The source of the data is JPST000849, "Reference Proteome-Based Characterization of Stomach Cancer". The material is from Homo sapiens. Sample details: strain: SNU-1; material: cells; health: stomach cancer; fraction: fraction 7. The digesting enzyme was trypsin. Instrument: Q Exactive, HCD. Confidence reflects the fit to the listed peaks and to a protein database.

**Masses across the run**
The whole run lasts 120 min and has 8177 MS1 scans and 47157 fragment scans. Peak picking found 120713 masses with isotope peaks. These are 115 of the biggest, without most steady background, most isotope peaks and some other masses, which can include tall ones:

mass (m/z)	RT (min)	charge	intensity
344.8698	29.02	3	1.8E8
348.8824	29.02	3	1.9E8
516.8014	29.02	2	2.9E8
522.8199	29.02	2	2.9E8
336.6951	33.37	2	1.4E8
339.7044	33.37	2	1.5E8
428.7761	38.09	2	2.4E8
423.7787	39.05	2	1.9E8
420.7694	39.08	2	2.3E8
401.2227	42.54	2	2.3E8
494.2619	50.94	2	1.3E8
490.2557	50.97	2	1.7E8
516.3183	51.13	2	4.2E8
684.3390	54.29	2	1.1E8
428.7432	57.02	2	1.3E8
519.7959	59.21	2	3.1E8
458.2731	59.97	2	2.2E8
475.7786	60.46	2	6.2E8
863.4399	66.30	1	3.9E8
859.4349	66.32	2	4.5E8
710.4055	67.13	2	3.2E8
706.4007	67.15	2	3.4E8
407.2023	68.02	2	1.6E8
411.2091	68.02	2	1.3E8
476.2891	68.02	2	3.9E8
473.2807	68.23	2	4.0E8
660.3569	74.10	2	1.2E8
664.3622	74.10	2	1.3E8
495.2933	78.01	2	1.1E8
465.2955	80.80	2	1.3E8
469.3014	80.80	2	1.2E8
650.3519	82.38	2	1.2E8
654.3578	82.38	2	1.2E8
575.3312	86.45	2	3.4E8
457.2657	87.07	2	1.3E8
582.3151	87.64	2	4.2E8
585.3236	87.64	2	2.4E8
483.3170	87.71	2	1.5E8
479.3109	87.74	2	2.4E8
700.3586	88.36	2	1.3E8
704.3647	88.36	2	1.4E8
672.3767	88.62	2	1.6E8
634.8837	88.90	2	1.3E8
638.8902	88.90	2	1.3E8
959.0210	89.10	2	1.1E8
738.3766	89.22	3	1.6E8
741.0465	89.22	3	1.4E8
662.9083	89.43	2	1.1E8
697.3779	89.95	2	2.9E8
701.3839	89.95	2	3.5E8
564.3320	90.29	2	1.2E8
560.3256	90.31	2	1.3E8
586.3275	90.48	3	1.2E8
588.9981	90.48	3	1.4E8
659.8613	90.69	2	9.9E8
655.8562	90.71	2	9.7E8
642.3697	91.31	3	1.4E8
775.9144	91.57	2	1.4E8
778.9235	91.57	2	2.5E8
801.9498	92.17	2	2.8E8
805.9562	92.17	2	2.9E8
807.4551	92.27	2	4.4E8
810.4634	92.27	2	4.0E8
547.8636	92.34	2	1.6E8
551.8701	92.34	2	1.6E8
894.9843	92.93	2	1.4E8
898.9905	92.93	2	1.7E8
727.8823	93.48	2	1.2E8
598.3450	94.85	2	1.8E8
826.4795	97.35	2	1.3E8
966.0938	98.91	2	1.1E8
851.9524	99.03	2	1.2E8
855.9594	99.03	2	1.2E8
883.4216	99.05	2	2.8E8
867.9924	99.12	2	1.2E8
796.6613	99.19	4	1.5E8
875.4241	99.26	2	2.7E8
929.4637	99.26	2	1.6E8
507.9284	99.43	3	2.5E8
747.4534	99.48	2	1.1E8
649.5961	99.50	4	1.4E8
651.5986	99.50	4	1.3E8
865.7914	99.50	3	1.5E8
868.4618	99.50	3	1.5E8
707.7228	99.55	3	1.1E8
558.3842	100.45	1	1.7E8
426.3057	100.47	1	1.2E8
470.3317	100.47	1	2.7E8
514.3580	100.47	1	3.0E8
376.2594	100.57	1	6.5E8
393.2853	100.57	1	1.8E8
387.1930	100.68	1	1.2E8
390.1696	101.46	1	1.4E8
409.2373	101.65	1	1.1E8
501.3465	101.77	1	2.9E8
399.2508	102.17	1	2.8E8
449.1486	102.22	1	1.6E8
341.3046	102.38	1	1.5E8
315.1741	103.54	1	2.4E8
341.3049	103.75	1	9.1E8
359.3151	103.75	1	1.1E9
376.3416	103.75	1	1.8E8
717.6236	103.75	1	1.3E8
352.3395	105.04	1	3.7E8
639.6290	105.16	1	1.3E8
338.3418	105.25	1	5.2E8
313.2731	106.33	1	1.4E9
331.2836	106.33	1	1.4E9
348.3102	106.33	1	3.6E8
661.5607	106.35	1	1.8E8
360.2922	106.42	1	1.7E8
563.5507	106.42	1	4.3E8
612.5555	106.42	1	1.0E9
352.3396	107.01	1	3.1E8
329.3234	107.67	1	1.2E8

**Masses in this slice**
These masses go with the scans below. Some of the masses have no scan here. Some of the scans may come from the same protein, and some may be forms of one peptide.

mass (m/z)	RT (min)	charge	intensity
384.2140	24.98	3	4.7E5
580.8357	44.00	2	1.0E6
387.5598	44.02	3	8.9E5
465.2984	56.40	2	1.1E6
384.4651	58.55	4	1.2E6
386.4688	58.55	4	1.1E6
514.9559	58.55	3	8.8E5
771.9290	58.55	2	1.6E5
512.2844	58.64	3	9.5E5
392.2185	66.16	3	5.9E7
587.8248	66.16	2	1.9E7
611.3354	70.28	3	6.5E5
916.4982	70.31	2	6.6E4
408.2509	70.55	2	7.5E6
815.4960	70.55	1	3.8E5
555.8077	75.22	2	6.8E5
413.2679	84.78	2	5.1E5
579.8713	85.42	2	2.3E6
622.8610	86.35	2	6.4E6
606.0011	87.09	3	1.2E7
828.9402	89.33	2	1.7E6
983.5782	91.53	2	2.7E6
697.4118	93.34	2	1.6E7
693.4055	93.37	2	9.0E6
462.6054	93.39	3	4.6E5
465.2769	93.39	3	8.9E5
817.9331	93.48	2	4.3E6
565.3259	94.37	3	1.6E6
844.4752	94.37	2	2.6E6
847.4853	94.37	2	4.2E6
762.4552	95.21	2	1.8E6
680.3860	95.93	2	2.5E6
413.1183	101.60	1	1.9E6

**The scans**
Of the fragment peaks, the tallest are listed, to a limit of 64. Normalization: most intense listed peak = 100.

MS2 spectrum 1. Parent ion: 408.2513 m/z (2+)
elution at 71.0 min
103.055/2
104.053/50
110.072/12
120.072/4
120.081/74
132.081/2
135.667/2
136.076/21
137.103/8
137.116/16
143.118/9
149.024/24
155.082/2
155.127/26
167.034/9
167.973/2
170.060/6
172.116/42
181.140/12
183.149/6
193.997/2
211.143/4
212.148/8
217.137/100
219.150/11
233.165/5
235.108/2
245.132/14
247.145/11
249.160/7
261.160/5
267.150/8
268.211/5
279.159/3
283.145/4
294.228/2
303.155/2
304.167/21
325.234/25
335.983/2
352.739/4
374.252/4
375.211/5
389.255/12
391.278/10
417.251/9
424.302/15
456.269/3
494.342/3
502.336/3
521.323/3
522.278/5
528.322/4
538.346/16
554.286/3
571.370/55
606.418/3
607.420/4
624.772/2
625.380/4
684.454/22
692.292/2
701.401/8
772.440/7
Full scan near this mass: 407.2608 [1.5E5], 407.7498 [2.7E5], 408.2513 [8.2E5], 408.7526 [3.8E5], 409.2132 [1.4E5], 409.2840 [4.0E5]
Annotation: y1+ (155.127); y2+ (268.211); y3+ (325.234); y4+ (424.302); y5+ (571.370); y6+ (684.454); b2+ (245.132); y1-H2O+ (137.116); a2+ (217.137); int. FV-CO (219.150); int. IF-CO (233.165); int. FV (247.145); int. IF (261.160); int. FVG (304.167); int. IFVG (417.251); immonium M (104.053); immonium F (120.081)
Peptide matches:
#1 MIFVGIK[Label:13C(6)15N(2)] [99%]
Source protein: Cytochrome c (CYCS, P99999)

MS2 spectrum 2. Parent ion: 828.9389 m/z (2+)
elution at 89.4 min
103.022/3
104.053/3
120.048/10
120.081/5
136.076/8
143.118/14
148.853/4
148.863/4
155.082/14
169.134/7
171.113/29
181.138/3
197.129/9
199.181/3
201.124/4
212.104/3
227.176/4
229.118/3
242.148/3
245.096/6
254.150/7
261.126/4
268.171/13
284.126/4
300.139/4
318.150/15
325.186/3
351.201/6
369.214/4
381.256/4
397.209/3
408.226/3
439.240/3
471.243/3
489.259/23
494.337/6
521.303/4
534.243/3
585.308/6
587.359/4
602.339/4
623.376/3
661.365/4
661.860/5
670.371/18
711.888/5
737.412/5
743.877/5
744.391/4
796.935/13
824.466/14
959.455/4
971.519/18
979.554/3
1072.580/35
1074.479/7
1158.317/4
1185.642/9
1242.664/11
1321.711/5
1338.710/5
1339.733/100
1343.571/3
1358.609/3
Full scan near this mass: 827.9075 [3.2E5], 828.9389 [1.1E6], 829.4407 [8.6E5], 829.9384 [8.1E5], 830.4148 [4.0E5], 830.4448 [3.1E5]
Annotation: y1+ (181.138); y2+ (268.171); y3+ (381.256); y4+ (494.337); y5+ (623.376); y6+ (737.412); y7+ (824.466); y8+ (971.519); y9+ (1072.580); y10+ (1185.642); y11+ (1242.664); y12+ (1339.733); y12++ (670.371); y13++ (743.877); b2+ (171.113); b3+ (318.150); b6+ (585.308); y12-H2O+ (1321.711); y12-H2O++ (661.365); y12-NH3++ (661.860); y13-CH4SO++ (711.888); b3-CH4SO+ (254.150); b3-H2O+ (300.139); b4-CH4SO+ (351.201); b5-CH4SO+ (408.226); a2+ (143.118); precursor-CH4SO++ (796.935); int. PG (155.082); int. LI-CO (199.181); int. IS (201.124); int. LI (227.176); int. M[Oxidation]P (245.096); int. LM[Oxidation] (261.126); int. PGLT (369.214); immonium M (104.053); immonium F (120.081)
Peptide matches:
#1 GLM[Oxidation]PGLTFSNELISR[Label:13C(6)] [99%]
Source protein: Ribonucleoside-diphosphate reductase subunit M2 (RRM2, P31350) (or a close relative)

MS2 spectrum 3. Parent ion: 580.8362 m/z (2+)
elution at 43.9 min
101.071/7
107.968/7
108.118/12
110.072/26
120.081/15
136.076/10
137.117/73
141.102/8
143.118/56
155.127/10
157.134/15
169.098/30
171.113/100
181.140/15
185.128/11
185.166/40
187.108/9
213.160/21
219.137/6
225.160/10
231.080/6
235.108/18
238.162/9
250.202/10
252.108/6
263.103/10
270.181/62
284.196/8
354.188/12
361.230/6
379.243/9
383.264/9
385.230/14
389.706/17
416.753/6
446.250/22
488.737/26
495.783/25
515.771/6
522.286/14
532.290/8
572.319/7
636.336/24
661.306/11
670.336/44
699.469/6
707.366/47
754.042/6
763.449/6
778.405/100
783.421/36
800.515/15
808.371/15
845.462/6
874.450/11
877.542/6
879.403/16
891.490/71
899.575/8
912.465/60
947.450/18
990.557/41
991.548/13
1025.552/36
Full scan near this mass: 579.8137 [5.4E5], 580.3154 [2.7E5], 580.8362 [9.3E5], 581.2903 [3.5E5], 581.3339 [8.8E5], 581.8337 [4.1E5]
Annotation: y1+ (181.140); y2+ (238.162); y3+ (385.230); y4+ (522.286); y5+ (636.336); y6+ (707.366); y6++ (354.188); y7+ (778.405); y7++ (389.706); y8+ (891.490); y8++ (446.250); y9+ (990.557); y9++ (495.783); b2+ (171.113); b3+ (270.181); b4+ (383.264); a2+ (143.118); precursor-NH3++ (572.319); int. LA-CO (157.134); int. LA (185.128); int. VL-CO (185.166); int. VL (213.160); int. NH (252.108); int. VLA (284.196); immonium H (110.072); immonium F (120.081)
Peptide matches:
#1 AVVLAANHFGR[Label:13C(6)] [99%]
Source protein: NAD(P) transhydrogenase, mitochondrial (NNT, Q13423)

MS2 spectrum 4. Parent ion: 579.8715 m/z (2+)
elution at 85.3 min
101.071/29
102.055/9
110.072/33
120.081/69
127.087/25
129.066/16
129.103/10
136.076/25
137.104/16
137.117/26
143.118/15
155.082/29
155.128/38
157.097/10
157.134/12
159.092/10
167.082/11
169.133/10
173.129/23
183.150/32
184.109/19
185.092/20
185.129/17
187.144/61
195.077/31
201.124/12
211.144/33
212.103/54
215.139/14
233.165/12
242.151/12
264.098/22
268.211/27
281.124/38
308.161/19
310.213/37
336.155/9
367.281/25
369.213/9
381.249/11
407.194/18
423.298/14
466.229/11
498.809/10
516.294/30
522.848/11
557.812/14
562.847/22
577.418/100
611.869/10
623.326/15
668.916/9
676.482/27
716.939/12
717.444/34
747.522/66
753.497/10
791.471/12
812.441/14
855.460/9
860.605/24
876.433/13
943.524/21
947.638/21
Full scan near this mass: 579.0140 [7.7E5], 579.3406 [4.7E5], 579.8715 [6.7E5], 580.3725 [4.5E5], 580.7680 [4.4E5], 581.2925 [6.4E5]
Annotation: y1+ (155.128); y2+ (268.211); y3+ (367.281); y5+ (577.418); y6+ (676.482); y7+ (747.522); y8+ (860.605); y9+ (947.638); y10++ (522.848); b2+ (212.103); y1-H2O+ (137.117); b2-NH3+ (195.077); b3-H2O+ (281.124); b5-NH3+ (466.229); a2+ (184.109); int. VPI (310.213); int. PSIA (369.213); int. IAVP (381.249); int. PIVL (423.298)
Peptide matches:
#1 NPSIAVPIVLK[Label:13C(6)15N(2)] [99%]
Source protein: Paired amphipathic helix protein Sin3a (SIN3A, Q96ST3)

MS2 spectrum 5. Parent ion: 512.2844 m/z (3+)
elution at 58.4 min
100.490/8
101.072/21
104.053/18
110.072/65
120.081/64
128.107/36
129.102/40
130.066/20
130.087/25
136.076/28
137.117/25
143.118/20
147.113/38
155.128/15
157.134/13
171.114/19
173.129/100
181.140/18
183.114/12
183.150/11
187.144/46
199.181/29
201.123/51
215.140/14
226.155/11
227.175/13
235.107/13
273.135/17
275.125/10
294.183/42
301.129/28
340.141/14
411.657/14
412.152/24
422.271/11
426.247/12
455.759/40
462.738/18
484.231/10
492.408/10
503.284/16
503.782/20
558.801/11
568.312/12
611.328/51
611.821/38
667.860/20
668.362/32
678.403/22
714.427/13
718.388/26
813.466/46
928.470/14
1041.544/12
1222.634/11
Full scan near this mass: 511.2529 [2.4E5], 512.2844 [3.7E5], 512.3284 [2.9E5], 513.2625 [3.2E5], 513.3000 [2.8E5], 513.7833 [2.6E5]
Annotation: y1+ (147.113); y2+ (294.183); y6+ (714.427); y7++ (426.247); y9++ (503.284); y11++ (611.328); y12++ (667.860); y13++ (718.388); b2+ (201.123); y1-H2O+ (129.102); y1-NH3+ (130.087); y10-H2O++ (558.801); b2-H2O+ (183.114); a2+ (173.129); immonium H (110.072); immonium F (120.081); y9++ iso1 (503.782); y12++ iso1 (668.362)
Peptide matches:
#1 VTLSEGPHHVALFK [99%]
Source protein: Dynamin-like GTPase OPA1, mitochondrial (OPA1, O60313)

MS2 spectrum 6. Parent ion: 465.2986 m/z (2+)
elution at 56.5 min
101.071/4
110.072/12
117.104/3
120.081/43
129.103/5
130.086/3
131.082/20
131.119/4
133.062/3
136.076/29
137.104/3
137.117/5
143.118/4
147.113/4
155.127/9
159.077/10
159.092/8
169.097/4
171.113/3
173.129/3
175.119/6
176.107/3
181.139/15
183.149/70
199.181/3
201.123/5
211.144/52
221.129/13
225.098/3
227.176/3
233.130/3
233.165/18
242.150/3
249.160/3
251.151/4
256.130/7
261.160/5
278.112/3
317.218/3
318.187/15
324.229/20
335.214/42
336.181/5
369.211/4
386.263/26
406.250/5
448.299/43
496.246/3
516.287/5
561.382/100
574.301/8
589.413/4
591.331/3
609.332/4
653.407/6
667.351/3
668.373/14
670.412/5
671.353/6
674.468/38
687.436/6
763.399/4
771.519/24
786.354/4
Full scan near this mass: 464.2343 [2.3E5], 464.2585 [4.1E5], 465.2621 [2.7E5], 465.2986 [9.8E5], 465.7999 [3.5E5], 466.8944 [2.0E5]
Annotation: y1+ (181.139); y3+ (335.214); y4+ (448.299); y5+ (561.382); y6+ (674.468); y7+ (771.519); y7++ (386.263); b2+ (159.077); b3+ (256.130); b4+ (369.211); y3-NH3+ (318.187); a2+ (131.082); int. AP (169.097); int. PL-CO (183.149); int. LL-CO (199.181); int. PL (211.144); int. LL (227.176); int. PLL (324.229)
Peptide matches:
#1 SAPLLLPGR[Label:13C(6)] [99%]
Source protein: NAD(P) transhydrogenase, mitochondrial (NNT, Q13423)

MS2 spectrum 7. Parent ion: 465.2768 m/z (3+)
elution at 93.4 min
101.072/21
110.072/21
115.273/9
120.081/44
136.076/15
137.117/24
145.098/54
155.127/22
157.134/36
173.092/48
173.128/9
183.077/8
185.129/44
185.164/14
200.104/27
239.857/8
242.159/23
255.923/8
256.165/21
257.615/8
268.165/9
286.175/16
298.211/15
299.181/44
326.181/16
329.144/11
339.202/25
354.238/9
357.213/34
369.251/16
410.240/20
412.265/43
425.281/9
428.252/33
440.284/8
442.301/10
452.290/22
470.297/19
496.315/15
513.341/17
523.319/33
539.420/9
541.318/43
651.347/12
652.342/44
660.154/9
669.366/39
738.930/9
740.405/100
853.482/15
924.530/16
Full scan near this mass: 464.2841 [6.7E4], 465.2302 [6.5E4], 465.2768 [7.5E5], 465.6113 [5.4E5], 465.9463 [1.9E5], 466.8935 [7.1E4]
Annotation: y1+ (155.127); y2+ (242.159); y3+ (299.181); y4+ (412.265); y6+ (669.366); y7+ (740.405); y8+ (853.482); y9+ (924.530); b2+ (173.092); b3+ (286.175); b4+ (357.213); b5+ (470.297); y1-H2O+ (137.117); y6-NH3+ (652.342); y6-H2O++ (326.181); b3-H2O+ (268.165); b4-H2O+ (339.202); b5-H2O+ (452.290); a2+ (145.098); a5+ (442.301); int. AL-CO (157.134); int. AL (185.129); int. AQ (200.104); int. ALA (256.165); int. LAL (298.211); int. AQE (329.144); int. ALAL (369.251); immonium Q (101.072)
Peptide matches:
#1 TALALAIAQELGSK[Label:13C(6)15N(2)] [99%]
Source protein: RuvB-like 1 (RUVBL1, Q9Y265)

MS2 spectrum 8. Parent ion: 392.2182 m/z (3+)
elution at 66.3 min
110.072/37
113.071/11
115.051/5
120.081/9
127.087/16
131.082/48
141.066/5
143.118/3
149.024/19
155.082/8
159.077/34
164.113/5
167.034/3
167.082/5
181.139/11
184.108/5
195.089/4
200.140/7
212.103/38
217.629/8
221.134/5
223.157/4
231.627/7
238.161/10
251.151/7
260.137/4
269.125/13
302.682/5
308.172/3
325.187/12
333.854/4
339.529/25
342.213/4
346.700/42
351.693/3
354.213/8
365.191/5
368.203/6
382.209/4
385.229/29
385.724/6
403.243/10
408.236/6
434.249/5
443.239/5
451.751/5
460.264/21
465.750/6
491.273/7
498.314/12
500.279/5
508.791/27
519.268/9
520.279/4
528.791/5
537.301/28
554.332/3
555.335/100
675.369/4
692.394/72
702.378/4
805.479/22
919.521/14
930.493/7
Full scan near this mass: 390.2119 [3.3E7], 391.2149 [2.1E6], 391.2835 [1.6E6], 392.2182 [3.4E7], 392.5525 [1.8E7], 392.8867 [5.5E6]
Annotation: y1+ (181.139); y2+ (238.161); y3+ (385.229); y4+ (498.314); y5+ (555.335); y6+ (692.394); y6++ (346.700); y7+ (805.479); y7++ (403.243); y8+ (919.521); y8++ (460.264); y9++ (508.791); y9+++ (339.529); y10++ (537.301); b2+ (159.077); y1-NH3+ (164.113); y2-NH3+ (221.134); y3-NH3+ (368.203); y6-NH3+ (675.369); y8-NH3++ (451.751); y9-NH3++ (500.279); y10-NH3++ (528.791); b2-H2O+ (141.066); a2+ (131.082); int. GP-CO (127.087); int. GP (155.082); int. PN-CO (184.108); int. HG (195.089); int. PN (212.103); int. LH-CO (223.157); int. LH (251.151); int. GPN (269.125); int. LHG (308.172); int. PNL (325.187); int. NLH (365.191); int. GPNL (382.209); int. PNLHG (519.268); immonium H (110.072); immonium F (120.081)
Peptide matches:
#1 TGPNLHGLFGR[Label:13C(6)] [99%]
Source protein: Cytochrome c (CYCS, P99999)

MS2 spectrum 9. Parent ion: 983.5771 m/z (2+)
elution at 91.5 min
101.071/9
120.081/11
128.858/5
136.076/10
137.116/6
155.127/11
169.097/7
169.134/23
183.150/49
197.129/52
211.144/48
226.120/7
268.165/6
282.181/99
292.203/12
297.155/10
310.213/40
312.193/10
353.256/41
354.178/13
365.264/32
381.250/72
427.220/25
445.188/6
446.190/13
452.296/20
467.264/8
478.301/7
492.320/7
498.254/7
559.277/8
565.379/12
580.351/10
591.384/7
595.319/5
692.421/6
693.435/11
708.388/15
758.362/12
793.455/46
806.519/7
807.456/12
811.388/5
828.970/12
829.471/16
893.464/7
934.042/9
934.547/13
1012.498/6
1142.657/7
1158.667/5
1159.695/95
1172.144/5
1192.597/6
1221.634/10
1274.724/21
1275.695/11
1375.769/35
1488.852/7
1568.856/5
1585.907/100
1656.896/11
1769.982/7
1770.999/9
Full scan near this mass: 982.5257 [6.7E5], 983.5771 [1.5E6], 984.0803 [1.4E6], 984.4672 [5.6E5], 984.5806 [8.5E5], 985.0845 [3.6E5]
Annotation: y1+ (155.127); y3+ (365.264); y4+ (452.296); y5+ (565.379); y6+ (693.435); y7+ (806.519); y10+ (1159.695); y10++ (580.351); y11+ (1274.724); y12+ (1375.769); y13+ (1488.852); y14+ (1585.907); y14++ (793.455); y15++ (828.970); y17++ (934.042); b2+ (197.129); b3+ (310.213); b4+ (381.250); b5+ (478.301); b6+ (591.384); b8+ (807.456); y1-H2O+ (137.116); y10-NH3+ (1142.657); b3-H2O+ (292.203); a2+ (169.134); a4+ (353.256); int. AP (169.097); int. PL-CO (183.150); int. PL (211.144); int. PQ (226.120); int. PLA (282.181); int. PIT (312.193); int. PQQ (354.178); int. PITD (427.220); int. PQQL (467.264); int. PLAPI (492.320); int. PQQLQ (595.319); immonium Q (101.071); y15++ iso1 (829.471); y17++ iso1 (934.547)
Peptide matches:
#1 VPLAPITDPQQLQLSPLK[Label:13C(6)15N(2)] [99%]
Source protein: Ribonucleoside-diphosphate reductase subunit M2 (RRM2, P31350)

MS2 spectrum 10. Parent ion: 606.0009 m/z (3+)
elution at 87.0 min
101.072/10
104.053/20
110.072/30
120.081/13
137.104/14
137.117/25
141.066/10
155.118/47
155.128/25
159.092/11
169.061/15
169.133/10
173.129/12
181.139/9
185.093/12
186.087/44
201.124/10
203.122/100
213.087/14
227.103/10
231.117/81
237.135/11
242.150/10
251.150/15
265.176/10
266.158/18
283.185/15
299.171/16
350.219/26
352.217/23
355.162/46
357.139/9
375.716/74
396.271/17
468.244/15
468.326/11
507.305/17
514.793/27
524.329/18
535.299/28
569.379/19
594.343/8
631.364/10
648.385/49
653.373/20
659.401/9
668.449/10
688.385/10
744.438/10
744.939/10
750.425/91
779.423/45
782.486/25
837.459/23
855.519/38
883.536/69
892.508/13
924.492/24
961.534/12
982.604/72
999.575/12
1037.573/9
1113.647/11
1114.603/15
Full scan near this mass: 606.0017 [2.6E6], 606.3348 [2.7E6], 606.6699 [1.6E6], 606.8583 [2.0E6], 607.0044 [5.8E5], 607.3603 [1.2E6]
Annotation: y1+ (155.128); y2+ (283.185); y3+ (396.271); y4+ (524.329); y5+ (653.373); y6+ (750.425); y6++ (375.716); y7+ (837.459); y8+ (924.492); y9+ (1037.573); b2+ (186.087); b3+ (299.171); b5+ (535.299); b6+ (648.385); b7+ (779.423); b8+ (892.508); y1-H2O+ (137.117); y2-H2O+ (265.176); y2-NH3+ (266.158); y4-NH3+ (507.305); b2-NH3+ (169.061); b9-H2O+ (961.534); int. LS-CO (173.129); int. SP (185.093); int. LS (201.124); int. PE (227.103); int. VH (237.135); int. QI (242.150); int. HL (251.150); int. IVH (350.219); int. PEQ (355.162); int. PEQI (468.244); immonium Q (101.072); immonium M (104.053); immonium H (110.072)
Peptide matches:
#1 ANIVHLMLSSPEQIQK[Label:13C(6)15N(2)] [99%]
Source protein: Exportin-2 (CSE1L, P55060)

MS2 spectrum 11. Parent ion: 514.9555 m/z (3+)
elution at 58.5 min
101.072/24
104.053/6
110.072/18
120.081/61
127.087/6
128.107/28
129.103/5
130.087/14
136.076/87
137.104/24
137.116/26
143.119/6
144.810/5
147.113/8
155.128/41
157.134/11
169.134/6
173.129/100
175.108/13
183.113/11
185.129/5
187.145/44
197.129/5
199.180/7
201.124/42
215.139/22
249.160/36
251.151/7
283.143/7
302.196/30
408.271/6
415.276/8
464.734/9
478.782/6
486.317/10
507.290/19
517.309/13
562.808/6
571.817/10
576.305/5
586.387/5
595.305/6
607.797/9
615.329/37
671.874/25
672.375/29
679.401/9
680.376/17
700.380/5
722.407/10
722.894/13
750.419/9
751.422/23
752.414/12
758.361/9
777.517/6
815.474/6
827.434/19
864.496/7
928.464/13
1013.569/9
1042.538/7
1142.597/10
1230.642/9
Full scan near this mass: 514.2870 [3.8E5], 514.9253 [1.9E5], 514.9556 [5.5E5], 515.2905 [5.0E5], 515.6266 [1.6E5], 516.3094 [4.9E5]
Against scan 5, the neutral mass is about 8.01 Da heavier. Shared peaks include that scan's b2+. Shifted by that mass, divided by the ion's charge: that scan's y1+ to 155.128, y2+ to 302.196, y9++ to 507.290, y11++ to 615.329, y12++ to 671.874.
Annotation: y1+ (155.128); y2+ (302.196); y3+ (415.276); y4+ (486.317); y8++ (478.782); y9+ (1013.569); y9++ (507.290); y10++ (571.817); y11++ (615.329); y12++ (671.874); b2+ (201.124); y1-H2O+ (137.116); y10-H2O++ (562.808); b2-H2O+ (183.113); a2+ (173.129); int. AL-CO (157.134); int. AL (185.129); int. TL-CO (187.145); int. TL-H2O (197.129); int. TL (215.139); immonium H (110.072); immonium F (120.081); y12++ iso1 (672.375)
Peptide matches:
#1 VTLSEGPHHVALFK[Label:13C(6)15N(2)] [99%]
Source protein: Dynamin-like GTPase OPA1, mitochondrial (OPA1, O60313)

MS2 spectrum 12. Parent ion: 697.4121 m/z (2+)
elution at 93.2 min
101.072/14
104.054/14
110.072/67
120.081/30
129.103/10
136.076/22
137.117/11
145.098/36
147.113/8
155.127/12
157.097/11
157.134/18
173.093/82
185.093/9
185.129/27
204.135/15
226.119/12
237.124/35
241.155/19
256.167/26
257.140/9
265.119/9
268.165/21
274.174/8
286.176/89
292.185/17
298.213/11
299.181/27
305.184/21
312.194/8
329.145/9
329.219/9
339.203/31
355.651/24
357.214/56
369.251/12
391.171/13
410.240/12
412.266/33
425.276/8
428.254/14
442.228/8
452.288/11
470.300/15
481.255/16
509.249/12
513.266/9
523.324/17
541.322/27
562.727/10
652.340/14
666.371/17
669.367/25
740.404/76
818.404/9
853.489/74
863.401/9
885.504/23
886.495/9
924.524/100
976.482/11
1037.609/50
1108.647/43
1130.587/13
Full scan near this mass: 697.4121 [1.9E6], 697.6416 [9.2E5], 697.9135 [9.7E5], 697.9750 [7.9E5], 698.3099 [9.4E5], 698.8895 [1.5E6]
The same neutral mass as scan 7, in a different charge state and at about the same time. The peaks in common include scan 7's b5+, y1+, y3+, y4+, y6+, y7+, y8+ and y9+.
Annotation: y1+ (155.127); y3+ (299.181); y4+ (412.266); y6+ (669.367); y7+ (740.404); y8+ (853.489); y9+ (924.524); y10+ (1037.609); y11+ (1108.647); b2+ (173.093); b3+ (286.176); b4+ (357.214); b5+ (470.300); y1-H2O+ (137.117); y6-NH3+ (652.340); b3-H2O+ (268.165); b4-H2O+ (339.203); b5-H2O+ (452.288); b6-H2O+ (523.324); a2+ (145.098); a4+ (329.219); int. AL-CO (157.134); int. AL (185.129); int. ALA (256.167); int. LAL (298.213); int. AQE (329.145); int. ALAL (369.251); int. IAQE (442.228); immonium Q (101.072)
Peptide matches:
#1 TALALAIAQELGSK[Label:13C(6)15N(2)] [99%]
Source protein: RuvB-like 1 (RUVBL1, Q9Y265)

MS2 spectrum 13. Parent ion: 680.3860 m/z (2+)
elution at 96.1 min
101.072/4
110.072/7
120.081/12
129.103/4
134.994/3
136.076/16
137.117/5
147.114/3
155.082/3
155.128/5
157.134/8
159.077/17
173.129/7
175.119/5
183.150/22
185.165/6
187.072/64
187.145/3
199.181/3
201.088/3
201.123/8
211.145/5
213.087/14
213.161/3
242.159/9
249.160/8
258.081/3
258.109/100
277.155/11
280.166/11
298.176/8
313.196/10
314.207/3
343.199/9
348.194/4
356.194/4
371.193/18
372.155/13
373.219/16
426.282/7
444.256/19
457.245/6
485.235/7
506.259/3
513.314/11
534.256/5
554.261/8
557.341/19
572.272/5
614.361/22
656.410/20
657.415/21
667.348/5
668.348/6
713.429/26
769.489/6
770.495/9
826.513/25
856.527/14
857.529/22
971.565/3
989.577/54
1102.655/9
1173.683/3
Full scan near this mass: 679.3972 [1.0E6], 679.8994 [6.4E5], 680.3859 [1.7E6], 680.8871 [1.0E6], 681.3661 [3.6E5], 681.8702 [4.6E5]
Annotation: y1+ (155.128); y2+ (242.159); y3+ (313.196); y4+ (426.282); y5+ (513.314); y6+ (614.361); y7+ (713.429); y8+ (826.513); y9+ (989.577); y10+ (1102.655); b2+ (187.072); b3+ (258.109); b4+ (371.193); b5+ (534.256); y1-H2O+ (137.117); y9-H2O+ (971.565); a2+ (159.077); a4+ (343.199); a5+ (506.259); int. VT-CO (173.129); int. LV-CO (185.165); int. VT (201.123); int. LV (213.161); int. IY-CO (249.160); int. IY (277.155); int. LVT (314.207); int. AIY (348.194); immonium Y (136.076)
Peptide matches:
#1 DAAIYLVTSLASK[Label:13C(6)15N(2)] [99%]
Source protein: Exportin-2 (CSE1L, P55060)

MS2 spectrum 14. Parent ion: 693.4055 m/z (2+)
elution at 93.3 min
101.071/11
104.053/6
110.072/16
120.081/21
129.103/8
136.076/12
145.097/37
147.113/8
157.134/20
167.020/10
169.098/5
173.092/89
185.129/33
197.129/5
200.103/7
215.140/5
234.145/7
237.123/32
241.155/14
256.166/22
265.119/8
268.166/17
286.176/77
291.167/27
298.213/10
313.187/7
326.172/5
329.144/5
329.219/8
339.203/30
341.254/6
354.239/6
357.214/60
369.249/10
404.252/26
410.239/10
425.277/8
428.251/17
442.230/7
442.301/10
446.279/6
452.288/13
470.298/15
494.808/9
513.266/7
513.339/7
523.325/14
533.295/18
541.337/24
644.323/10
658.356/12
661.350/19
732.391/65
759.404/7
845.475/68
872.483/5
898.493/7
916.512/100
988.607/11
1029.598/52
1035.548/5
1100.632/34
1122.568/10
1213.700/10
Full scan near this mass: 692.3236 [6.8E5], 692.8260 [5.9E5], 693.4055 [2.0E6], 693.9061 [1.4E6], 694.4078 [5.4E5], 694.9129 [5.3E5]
Compared with scan 7, this peptide measures about 8.01 Da lighter. Recurring here: scan 7's b2+, b3+, b4+ and b5+. Moved by the same mass: that scan's y1+ to 147.113, y2+ to 234.145, y3+ to 291.167, y4+ to 404.252, y6+ to 661.350.
Annotation: y1+ (147.113); y2+ (234.145); y3+ (291.167); y4+ (404.252); y5+ (533.295); y6+ (661.350); y7+ (732.391); y8+ (845.475); y9+ (916.512); y10+ (1029.598); y11+ (1100.632); b2+ (173.092); b3+ (286.176); b4+ (357.214); b5+ (470.298); b6+ (541.337); y1-H2O+ (129.103); y6-NH3+ (644.323); y9-H2O+ (898.493); b3-H2O+ (268.166); b4-H2O+ (339.203); b5-H2O+ (452.288); b6-H2O+ (523.325); a2+ (145.097); a4+ (329.219); a5+ (442.301); a6+ (513.339); int. AL-CO (157.134); int. AL (185.129); int. AQ (200.103); int. ALA (256.166); int. LAL (298.213); int. IAQ (313.187); int. AQE (329.144); int. ALAL (369.249); int. IAQE (442.230); immonium Q (101.071)
Peptide matches:
#1 TALALAIAQELGSK [99%]
Source protein: RuvB-like 1 (RUVBL1, Q9Y265)
Likely also present: TYSYLTPDLWK/2 at m/z 693.85, with b2+ (265.119); y3+ (446.279); y5+ (658.356); y6+ (759.404); y8+ (1035.548)

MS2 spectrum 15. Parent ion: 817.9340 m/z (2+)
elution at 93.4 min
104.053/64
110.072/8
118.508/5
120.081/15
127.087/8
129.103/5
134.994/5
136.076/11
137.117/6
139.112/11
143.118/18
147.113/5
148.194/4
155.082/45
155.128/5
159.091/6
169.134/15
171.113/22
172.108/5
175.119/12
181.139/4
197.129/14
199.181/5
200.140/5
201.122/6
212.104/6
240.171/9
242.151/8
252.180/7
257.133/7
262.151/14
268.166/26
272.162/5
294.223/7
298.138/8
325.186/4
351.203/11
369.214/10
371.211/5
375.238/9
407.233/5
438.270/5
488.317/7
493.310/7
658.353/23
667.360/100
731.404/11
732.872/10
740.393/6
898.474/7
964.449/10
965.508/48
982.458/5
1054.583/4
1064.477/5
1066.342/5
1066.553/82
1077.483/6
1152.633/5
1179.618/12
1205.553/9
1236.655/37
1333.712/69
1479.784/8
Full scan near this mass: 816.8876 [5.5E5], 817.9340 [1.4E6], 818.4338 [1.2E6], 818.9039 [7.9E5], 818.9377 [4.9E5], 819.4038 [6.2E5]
Annotation: y1+ (175.119); y2+ (262.151); y3+ (375.238); y4+ (488.317); y6+ (731.404); y8+ (965.508); y9+ (1066.553); y10+ (1179.618); y11+ (1236.655); y12+ (1333.712); y12++ (667.360); y13++ (732.872); b2+ (171.113); y12-H2O++ (658.353); a2+ (143.118); int. PG-CO (127.087); int. PG (155.082); int. IS (201.122); int. PGL (268.166); int. GLT (272.162); int. PGLT (369.214); immonium M (104.053); immonium F (120.081)
Peptide matches:
#1 GLMPGLTFSNELISR [99%]
Source protein: Ribonucleoside-diphosphate reductase subunit M2 (RRM2, P31350) (or a close relative)

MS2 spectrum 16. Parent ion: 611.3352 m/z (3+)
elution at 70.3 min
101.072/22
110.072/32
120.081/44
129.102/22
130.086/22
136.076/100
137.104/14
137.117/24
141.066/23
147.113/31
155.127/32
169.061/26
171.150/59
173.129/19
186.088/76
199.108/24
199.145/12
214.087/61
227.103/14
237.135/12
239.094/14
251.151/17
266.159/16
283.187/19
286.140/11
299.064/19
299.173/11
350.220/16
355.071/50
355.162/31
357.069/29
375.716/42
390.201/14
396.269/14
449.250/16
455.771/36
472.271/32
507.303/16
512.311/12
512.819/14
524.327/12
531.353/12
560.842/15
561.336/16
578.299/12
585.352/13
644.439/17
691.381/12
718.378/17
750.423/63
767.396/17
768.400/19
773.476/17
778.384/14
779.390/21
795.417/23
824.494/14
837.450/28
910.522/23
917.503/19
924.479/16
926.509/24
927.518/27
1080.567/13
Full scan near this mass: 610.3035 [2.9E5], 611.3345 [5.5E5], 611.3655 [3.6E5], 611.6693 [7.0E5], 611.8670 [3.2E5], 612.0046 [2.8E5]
Compared with scan 10, the neutral mass is about 16.00 Da heavier. Recurring here: that scan's y1+, y2+, y3+, y4+, y6+, y6++, y7+ and y8+. Shifted by that mass: scan 10's b7+ to 795.417.
Annotation: y1+ (155.127); y2+ (283.187); y3+ (396.269); y4+ (524.327); y6+ (750.423); y6++ (375.716); y7+ (837.450); y8+ (924.479); b2+ (186.088); b3+ (299.173); b7+ (795.417); y1-H2O+ (137.117); y2-NH3+ (266.159); y4-NH3+ (507.303); b2-NH3+ (169.061); b7-NH3+ (778.384); int. IVH (350.220); int. PEQ (355.162); immonium Q (101.072); immonium H (110.072)
Peptide matches:
#1 ANIVHLM[Oxidation]LSSPEQIQK[Label:13C(6)15N(2)] [99%]
Source protein: Exportin-2 (CSE1L, P55060)

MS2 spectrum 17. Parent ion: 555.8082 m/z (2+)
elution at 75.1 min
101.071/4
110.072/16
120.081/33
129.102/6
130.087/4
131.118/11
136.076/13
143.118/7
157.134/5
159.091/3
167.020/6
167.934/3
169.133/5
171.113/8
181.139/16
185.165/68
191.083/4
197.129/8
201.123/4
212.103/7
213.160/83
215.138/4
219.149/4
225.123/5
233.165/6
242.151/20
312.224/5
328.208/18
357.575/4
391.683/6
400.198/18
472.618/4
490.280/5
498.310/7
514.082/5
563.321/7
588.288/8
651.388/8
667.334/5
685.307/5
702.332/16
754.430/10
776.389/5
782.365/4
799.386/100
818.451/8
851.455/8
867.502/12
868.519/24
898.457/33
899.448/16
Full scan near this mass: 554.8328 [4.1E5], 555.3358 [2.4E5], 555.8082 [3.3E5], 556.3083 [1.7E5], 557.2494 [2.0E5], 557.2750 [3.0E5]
Annotation: y1+ (181.139); y2+ (328.208); y4+ (588.288); y5+ (702.332); y6+ (799.386); y6++ (400.198); y7+ (898.457); b2+ (213.160); b3+ (312.224); y5-NH3+ (685.307); y6-NH3+ (782.365); y6-NH3++ (391.683); a2+ (185.165); int. VP-CO (169.133); int. VP (197.129); int. PN (212.103); immonium F (120.081)
Peptide matches:
#1 VIVPNMEFR[Label:13C(6)] [99%]
Source protein: Exportin-2 (CSE1L, P55060)

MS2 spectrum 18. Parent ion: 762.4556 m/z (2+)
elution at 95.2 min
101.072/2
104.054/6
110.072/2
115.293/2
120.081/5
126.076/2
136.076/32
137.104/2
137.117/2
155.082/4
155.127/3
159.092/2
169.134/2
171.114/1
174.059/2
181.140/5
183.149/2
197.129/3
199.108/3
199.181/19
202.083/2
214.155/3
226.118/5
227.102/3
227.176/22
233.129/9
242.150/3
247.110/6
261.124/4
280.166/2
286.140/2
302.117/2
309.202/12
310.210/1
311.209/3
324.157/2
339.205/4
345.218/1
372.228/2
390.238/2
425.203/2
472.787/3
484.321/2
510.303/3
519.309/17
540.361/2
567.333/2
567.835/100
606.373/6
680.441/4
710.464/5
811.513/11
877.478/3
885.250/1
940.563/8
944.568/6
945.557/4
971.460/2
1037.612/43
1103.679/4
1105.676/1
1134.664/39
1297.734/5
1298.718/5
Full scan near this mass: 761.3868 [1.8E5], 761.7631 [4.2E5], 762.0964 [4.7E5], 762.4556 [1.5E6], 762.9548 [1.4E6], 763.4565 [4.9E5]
Annotation: y1+ (181.140); y4+ (540.361); y6+ (710.464); y7+ (811.513); y8+ (940.563); y9+ (1037.612); y9++ (519.309); y10+ (1134.664); y10++ (567.835); y11+ (1297.734); b2+ (227.176); b3+ (390.238); y9-H2O++ (510.303); b3-H2O+ (372.228); a2+ (199.181); int. GL (171.114); int. PE-CO (199.108); int. PE (227.102); int. YP-CO (233.129); int. YP (261.124); int. PPE (324.157); int. PPET (425.203); immonium F (120.081); immonium Y (136.076)
Peptide matches:
#1 LLYPPETGLFLVR[Label:13C(6)] [90%]
Source protein: Tyrosine-protein kinase CSK (CSK, P41240)

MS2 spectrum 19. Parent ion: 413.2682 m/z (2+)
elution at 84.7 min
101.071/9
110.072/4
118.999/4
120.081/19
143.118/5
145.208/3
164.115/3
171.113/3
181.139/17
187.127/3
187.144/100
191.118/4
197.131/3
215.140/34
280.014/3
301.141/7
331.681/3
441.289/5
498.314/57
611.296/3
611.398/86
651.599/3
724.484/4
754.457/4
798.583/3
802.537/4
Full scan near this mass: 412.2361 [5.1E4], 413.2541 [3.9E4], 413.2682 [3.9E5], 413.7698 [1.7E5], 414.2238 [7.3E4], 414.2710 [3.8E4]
Annotation: y1+ (181.139); y3+ (441.289); y4+ (498.314); y5+ (611.398); y6+ (724.484); b2+ (215.140); y1-NH3+ (164.115); b2-H2O+ (197.131); a2+ (187.144); int. IG-CO (143.118); int. IG (171.113); immonium F (120.081)
Peptide matches:
#1 TLIGFLR[Label:13C(6)] [99%]
Source protein: U6 snRNA-associated Sm-like protein LSm1 (LSM1, O15116)

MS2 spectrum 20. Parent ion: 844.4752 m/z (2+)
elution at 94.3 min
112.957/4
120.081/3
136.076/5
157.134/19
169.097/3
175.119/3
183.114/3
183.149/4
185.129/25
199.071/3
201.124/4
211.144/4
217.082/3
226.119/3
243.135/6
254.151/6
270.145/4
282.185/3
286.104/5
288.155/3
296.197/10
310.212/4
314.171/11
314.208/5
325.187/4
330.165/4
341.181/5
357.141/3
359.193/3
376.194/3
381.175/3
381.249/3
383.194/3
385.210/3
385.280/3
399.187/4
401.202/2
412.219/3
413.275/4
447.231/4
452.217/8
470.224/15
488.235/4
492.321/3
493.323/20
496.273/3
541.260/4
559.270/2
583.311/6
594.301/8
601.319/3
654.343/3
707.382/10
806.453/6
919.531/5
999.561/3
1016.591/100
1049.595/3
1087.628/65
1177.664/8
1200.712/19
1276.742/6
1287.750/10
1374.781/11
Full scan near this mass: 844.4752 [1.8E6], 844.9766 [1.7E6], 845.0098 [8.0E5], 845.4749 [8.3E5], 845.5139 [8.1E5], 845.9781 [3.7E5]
Annotation: y1+ (175.119); y3+ (376.194); y4+ (447.231); y5+ (594.301); y6+ (707.382); y7+ (806.453); y8+ (919.531); y9+ (1016.591); y10+ (1087.628); y11+ (1200.712); y12+ (1287.750); y13+ (1374.781); b2+ (185.129); b3+ (314.171); b4+ (401.202); b5+ (488.235); b6+ (601.319); y9-NH3+ (999.561); b4-H2O+ (383.194); b5-H2O+ (470.224); b6-H2O+ (583.311); b7-H2O+ (654.343); a2+ (157.134); int. AP (169.097); int. SI-H2O (183.114); int. PI-CO (183.149); int. ES-H2O (199.071); int. SI (201.124); int. PI (211.144); int. ES (217.082); int. LE (243.135); int. SSI-H2O (270.145); int. SSI (288.155); int. PIV (310.212); int. LES (330.165); int. SSIA (359.193); int. APIV (381.249); immonium F (120.081)
Peptide matches:
#1 ALESSIAPIVIFASNR [99%]
Source protein: RuvB-like 1 (RUVBL1, Q9Y265)

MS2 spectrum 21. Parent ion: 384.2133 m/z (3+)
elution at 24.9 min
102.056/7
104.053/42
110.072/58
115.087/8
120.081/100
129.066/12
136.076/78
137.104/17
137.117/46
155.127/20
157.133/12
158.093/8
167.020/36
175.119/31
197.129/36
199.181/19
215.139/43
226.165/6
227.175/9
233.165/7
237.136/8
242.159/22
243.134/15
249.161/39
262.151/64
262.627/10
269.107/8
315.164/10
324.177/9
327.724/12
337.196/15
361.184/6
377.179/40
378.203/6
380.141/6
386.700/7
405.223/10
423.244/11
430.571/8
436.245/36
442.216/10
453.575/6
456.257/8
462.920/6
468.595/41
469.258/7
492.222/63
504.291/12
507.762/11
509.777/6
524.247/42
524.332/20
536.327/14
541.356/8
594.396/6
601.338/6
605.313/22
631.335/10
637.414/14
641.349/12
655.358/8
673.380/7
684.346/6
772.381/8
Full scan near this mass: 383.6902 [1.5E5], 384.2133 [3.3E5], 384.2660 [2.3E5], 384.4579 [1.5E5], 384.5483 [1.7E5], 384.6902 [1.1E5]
Annotation: y1+ (155.127); y2+ (242.159); y3+ (405.223); y4+ (504.291); y5+ (641.349); y6++ (386.700); y8++ (507.762); b5++ (324.177); y1-H2O+ (137.117); y7-H2O++ (442.216); immonium E (102.056); immonium M (104.053); immonium H (110.072); immonium Y (136.076)
Peptide matches:
#1 K[Label:13C(6)15N(2)]LEMHVYSK[Label:13C(6)15N(2)] [85%]
Source protein: Cleavage and polyadenylation specificity factor subunit 3 (CPSF3, Q9UKF6)

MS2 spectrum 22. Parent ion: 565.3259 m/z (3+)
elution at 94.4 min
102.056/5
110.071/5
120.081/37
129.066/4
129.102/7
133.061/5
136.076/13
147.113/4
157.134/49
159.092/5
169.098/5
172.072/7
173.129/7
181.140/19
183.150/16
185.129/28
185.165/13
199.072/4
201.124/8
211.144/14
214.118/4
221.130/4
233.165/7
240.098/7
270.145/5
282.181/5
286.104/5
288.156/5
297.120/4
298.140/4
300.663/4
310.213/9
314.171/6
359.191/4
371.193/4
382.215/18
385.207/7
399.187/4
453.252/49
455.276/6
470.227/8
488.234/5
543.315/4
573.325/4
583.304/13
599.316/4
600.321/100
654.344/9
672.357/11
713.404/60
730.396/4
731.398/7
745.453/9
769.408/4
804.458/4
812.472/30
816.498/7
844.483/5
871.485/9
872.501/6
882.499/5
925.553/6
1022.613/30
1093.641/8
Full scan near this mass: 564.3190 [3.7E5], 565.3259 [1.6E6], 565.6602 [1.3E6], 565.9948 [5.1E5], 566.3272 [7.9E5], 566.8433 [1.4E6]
Compared with scan 20, this peptide measures about 6.02 Da heavier. The peaks in common include scan 20's b2+, b3+ and b5+. Shifted by that mass: scan 20's y1+ to 181.140, y3+ to 382.215, y4+ to 453.252, y5+ to 600.321, y6+ to 713.404.
Annotation: y1+ (181.140); y3+ (382.215); y4+ (453.252); y5+ (600.321); y5++ (300.663); y6+ (713.404); y7+ (812.472); y8+ (925.553); y9+ (1022.613); y10+ (1093.641); b2+ (185.129); b3+ (314.171); b5+ (488.234); b7+ (672.357); b8+ (769.408); b9+ (882.499); b5-H2O+ (470.227); b6-H2O+ (583.304); b7-H2O+ (654.344); a2+ (157.134); int. AP (169.098); int. SI-CO (173.129); int. PI-CO (183.150); int. SI (201.124); int. PI (211.144); int. SSI-H2O (270.145); int. IAP (282.181); int. SSI (288.156); int. PIV (310.213); int. SSIA (359.191); immonium E (102.056); immonium F (120.081)
Peptide matches:
#1 ALESSIAPIVIFASNR[Label:13C(6)] [99%]
Source protein: RuvB-like 1 (RUVBL1, Q9Y265)

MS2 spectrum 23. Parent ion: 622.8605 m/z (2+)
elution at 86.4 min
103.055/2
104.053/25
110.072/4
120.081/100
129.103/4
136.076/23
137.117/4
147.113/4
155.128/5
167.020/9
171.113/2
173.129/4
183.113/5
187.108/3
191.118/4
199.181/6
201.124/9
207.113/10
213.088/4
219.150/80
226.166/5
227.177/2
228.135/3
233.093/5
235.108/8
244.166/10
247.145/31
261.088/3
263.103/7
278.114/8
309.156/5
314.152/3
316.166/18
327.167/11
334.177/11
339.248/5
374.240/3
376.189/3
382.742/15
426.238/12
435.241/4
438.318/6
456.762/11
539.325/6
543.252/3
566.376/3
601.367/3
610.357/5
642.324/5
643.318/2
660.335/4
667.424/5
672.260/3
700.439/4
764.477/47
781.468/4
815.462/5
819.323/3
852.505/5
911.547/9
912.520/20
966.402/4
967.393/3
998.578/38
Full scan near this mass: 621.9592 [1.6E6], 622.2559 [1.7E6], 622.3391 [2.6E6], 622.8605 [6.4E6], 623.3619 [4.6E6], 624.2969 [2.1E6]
Annotation: y1+ (155.128); y2+ (226.166); y3+ (339.248); y4+ (438.318); y5+ (566.376); y6+ (667.424); y7+ (764.477); y7++ (382.742); y8+ (911.547); y9+ (998.578); b2+ (247.145); b3+ (334.177); y1-H2O+ (137.117); b3-H2O+ (316.166); a2+ (219.150); int. VS (187.108); int. SF-CO (207.113); int. QV (228.135); int. SF (235.108); int. PTQ-H2O (309.156); int. PTQ (327.167); int. PTQV (426.238); int. PTQVLA (610.357); immonium F (120.081)
Peptide matches:
#1 FVSFPTQVLAK[Label:13C(6)15N(2)] [99%]
Source protein: Adenosine 3'-phospho 5'-phosphosulfate transporter 1 (SLC35B2, Q8TB61)

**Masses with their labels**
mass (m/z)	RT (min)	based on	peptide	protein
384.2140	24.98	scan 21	K[Label:13C(6)15N(2)]LEMHVYSK[Label:13C(6)15N(2)]	CPSF3
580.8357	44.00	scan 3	AVVLAANHFGR[Label:13C(6)]	NNT
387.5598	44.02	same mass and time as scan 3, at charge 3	AVVLAANHFGR[Label:13C(6)]	NNT
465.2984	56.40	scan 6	SAPLLLPGR[Label:13C(6)]	NNT
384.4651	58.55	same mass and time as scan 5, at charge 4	VTLSEGPHHVALFK	OPA1
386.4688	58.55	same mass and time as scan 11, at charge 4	VTLSEGPHHVALFK[Label:13C(6)15N(2)]	OPA1
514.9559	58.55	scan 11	VTLSEGPHHVALFK[Label:13C(6)15N(2)]	OPA1
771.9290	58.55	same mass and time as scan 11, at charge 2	VTLSEGPHHVALFK[Label:13C(6)15N(2)]	OPA1
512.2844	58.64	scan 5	VTLSEGPHHVALFK	OPA1
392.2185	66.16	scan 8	TGPNLHGLFGR[Label:13C(6)]	CYCS
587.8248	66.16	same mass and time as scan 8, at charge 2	TGPNLHGLFGR[Label:13C(6)]	CYCS
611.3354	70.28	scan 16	ANIVHLM[Oxidation]LSSPEQIQK[Label:13C(6)15N(2)]	CSE1L
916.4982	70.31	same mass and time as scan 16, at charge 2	ANIVHLM[Oxidation]LSSPEQIQK[Label:13C(6)15N(2)]	CSE1L
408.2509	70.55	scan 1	MIFVGIK[Label:13C(6)15N(2)]	CYCS
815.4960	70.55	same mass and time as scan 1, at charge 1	MIFVGIK[Label:13C(6)15N(2)]	CYCS
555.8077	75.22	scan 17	VIVPNMEFR[Label:13C(6)]	CSE1L
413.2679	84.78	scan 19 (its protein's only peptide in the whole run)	TLIGFLR[Label:13C(6)]	LSM1 (rests on one peptide)
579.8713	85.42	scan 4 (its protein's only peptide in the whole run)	NPSIAVPIVLK[Label:13C(6)15N(2)]	SIN3A (rests on one peptide)
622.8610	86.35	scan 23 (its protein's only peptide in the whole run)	FVSFPTQVLAK[Label:13C(6)15N(2)]	SLC35B2 (rests on one peptide)
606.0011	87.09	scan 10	ANIVHLMLSSPEQIQK[Label:13C(6)15N(2)]	CSE1L
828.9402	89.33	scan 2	GLM[Oxidation]PGLTFSNELISR[Label:13C(6)]	RRM2 (or a close relative)
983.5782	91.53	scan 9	VPLAPITDPQQLQLSPLK[Label:13C(6)15N(2)]	RRM2
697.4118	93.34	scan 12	TALALAIAQELGSK[Label:13C(6)15N(2)]	RUVBL1
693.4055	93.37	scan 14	TALALAIAQELGSK	RUVBL1
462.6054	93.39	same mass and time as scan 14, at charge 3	TALALAIAQELGSK	RUVBL1
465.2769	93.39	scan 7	TALALAIAQELGSK[Label:13C(6)15N(2)]	RUVBL1
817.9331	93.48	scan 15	GLMPGLTFSNELISR	RRM2 (or a close relative)
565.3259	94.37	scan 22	ALESSIAPIVIFASNR[Label:13C(6)]	RUVBL1
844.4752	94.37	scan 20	ALESSIAPIVIFASNR	RUVBL1
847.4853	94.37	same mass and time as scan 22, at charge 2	ALESSIAPIVIFASNR[Label:13C(6)]	RUVBL1
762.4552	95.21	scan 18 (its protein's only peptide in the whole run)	LLYPPETGLFLVR[Label:13C(6)]	CSK (rests on one peptide)
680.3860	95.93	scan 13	DAAIYLVTSLASK[Label:13C(6)15N(2)]	CSE1L
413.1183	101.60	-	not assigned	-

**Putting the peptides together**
- Scans 1 and 8: 2 peptides of Cytochrome c (CYCS, P99999). These scans cover residues 29-39 and 81-87 of its 105 residues.
- Scans 2, 9 and 15: 2 peptides of Ribonucleoside-diphosphate reductase subunit M2 (RRM2, P31350). These scans cover residues 6-23 and 250-264 of its 389 residues. 1 of the peptides could also come from a close relative.
- Scans 3 and 6: 2 peptides of NAD(P) transhydrogenase, mitochondrial (NNT, Q13423). These scans cover residues 203-213 and 769-777 of its 1086 residues.
- Scans 7, 12, 14, 20 and 22: 2 peptides of RuvB-like 1 (RUVBL1, Q9Y265). These scans cover residues 77-90 and 318-333 of its 456 residues.
- Scans 10, 13, 16 and 17: 3 peptides of Exportin-2 (CSE1L, P55060). These scans cover residues 94-109, 347-355 and 428-440 of its 971 residues.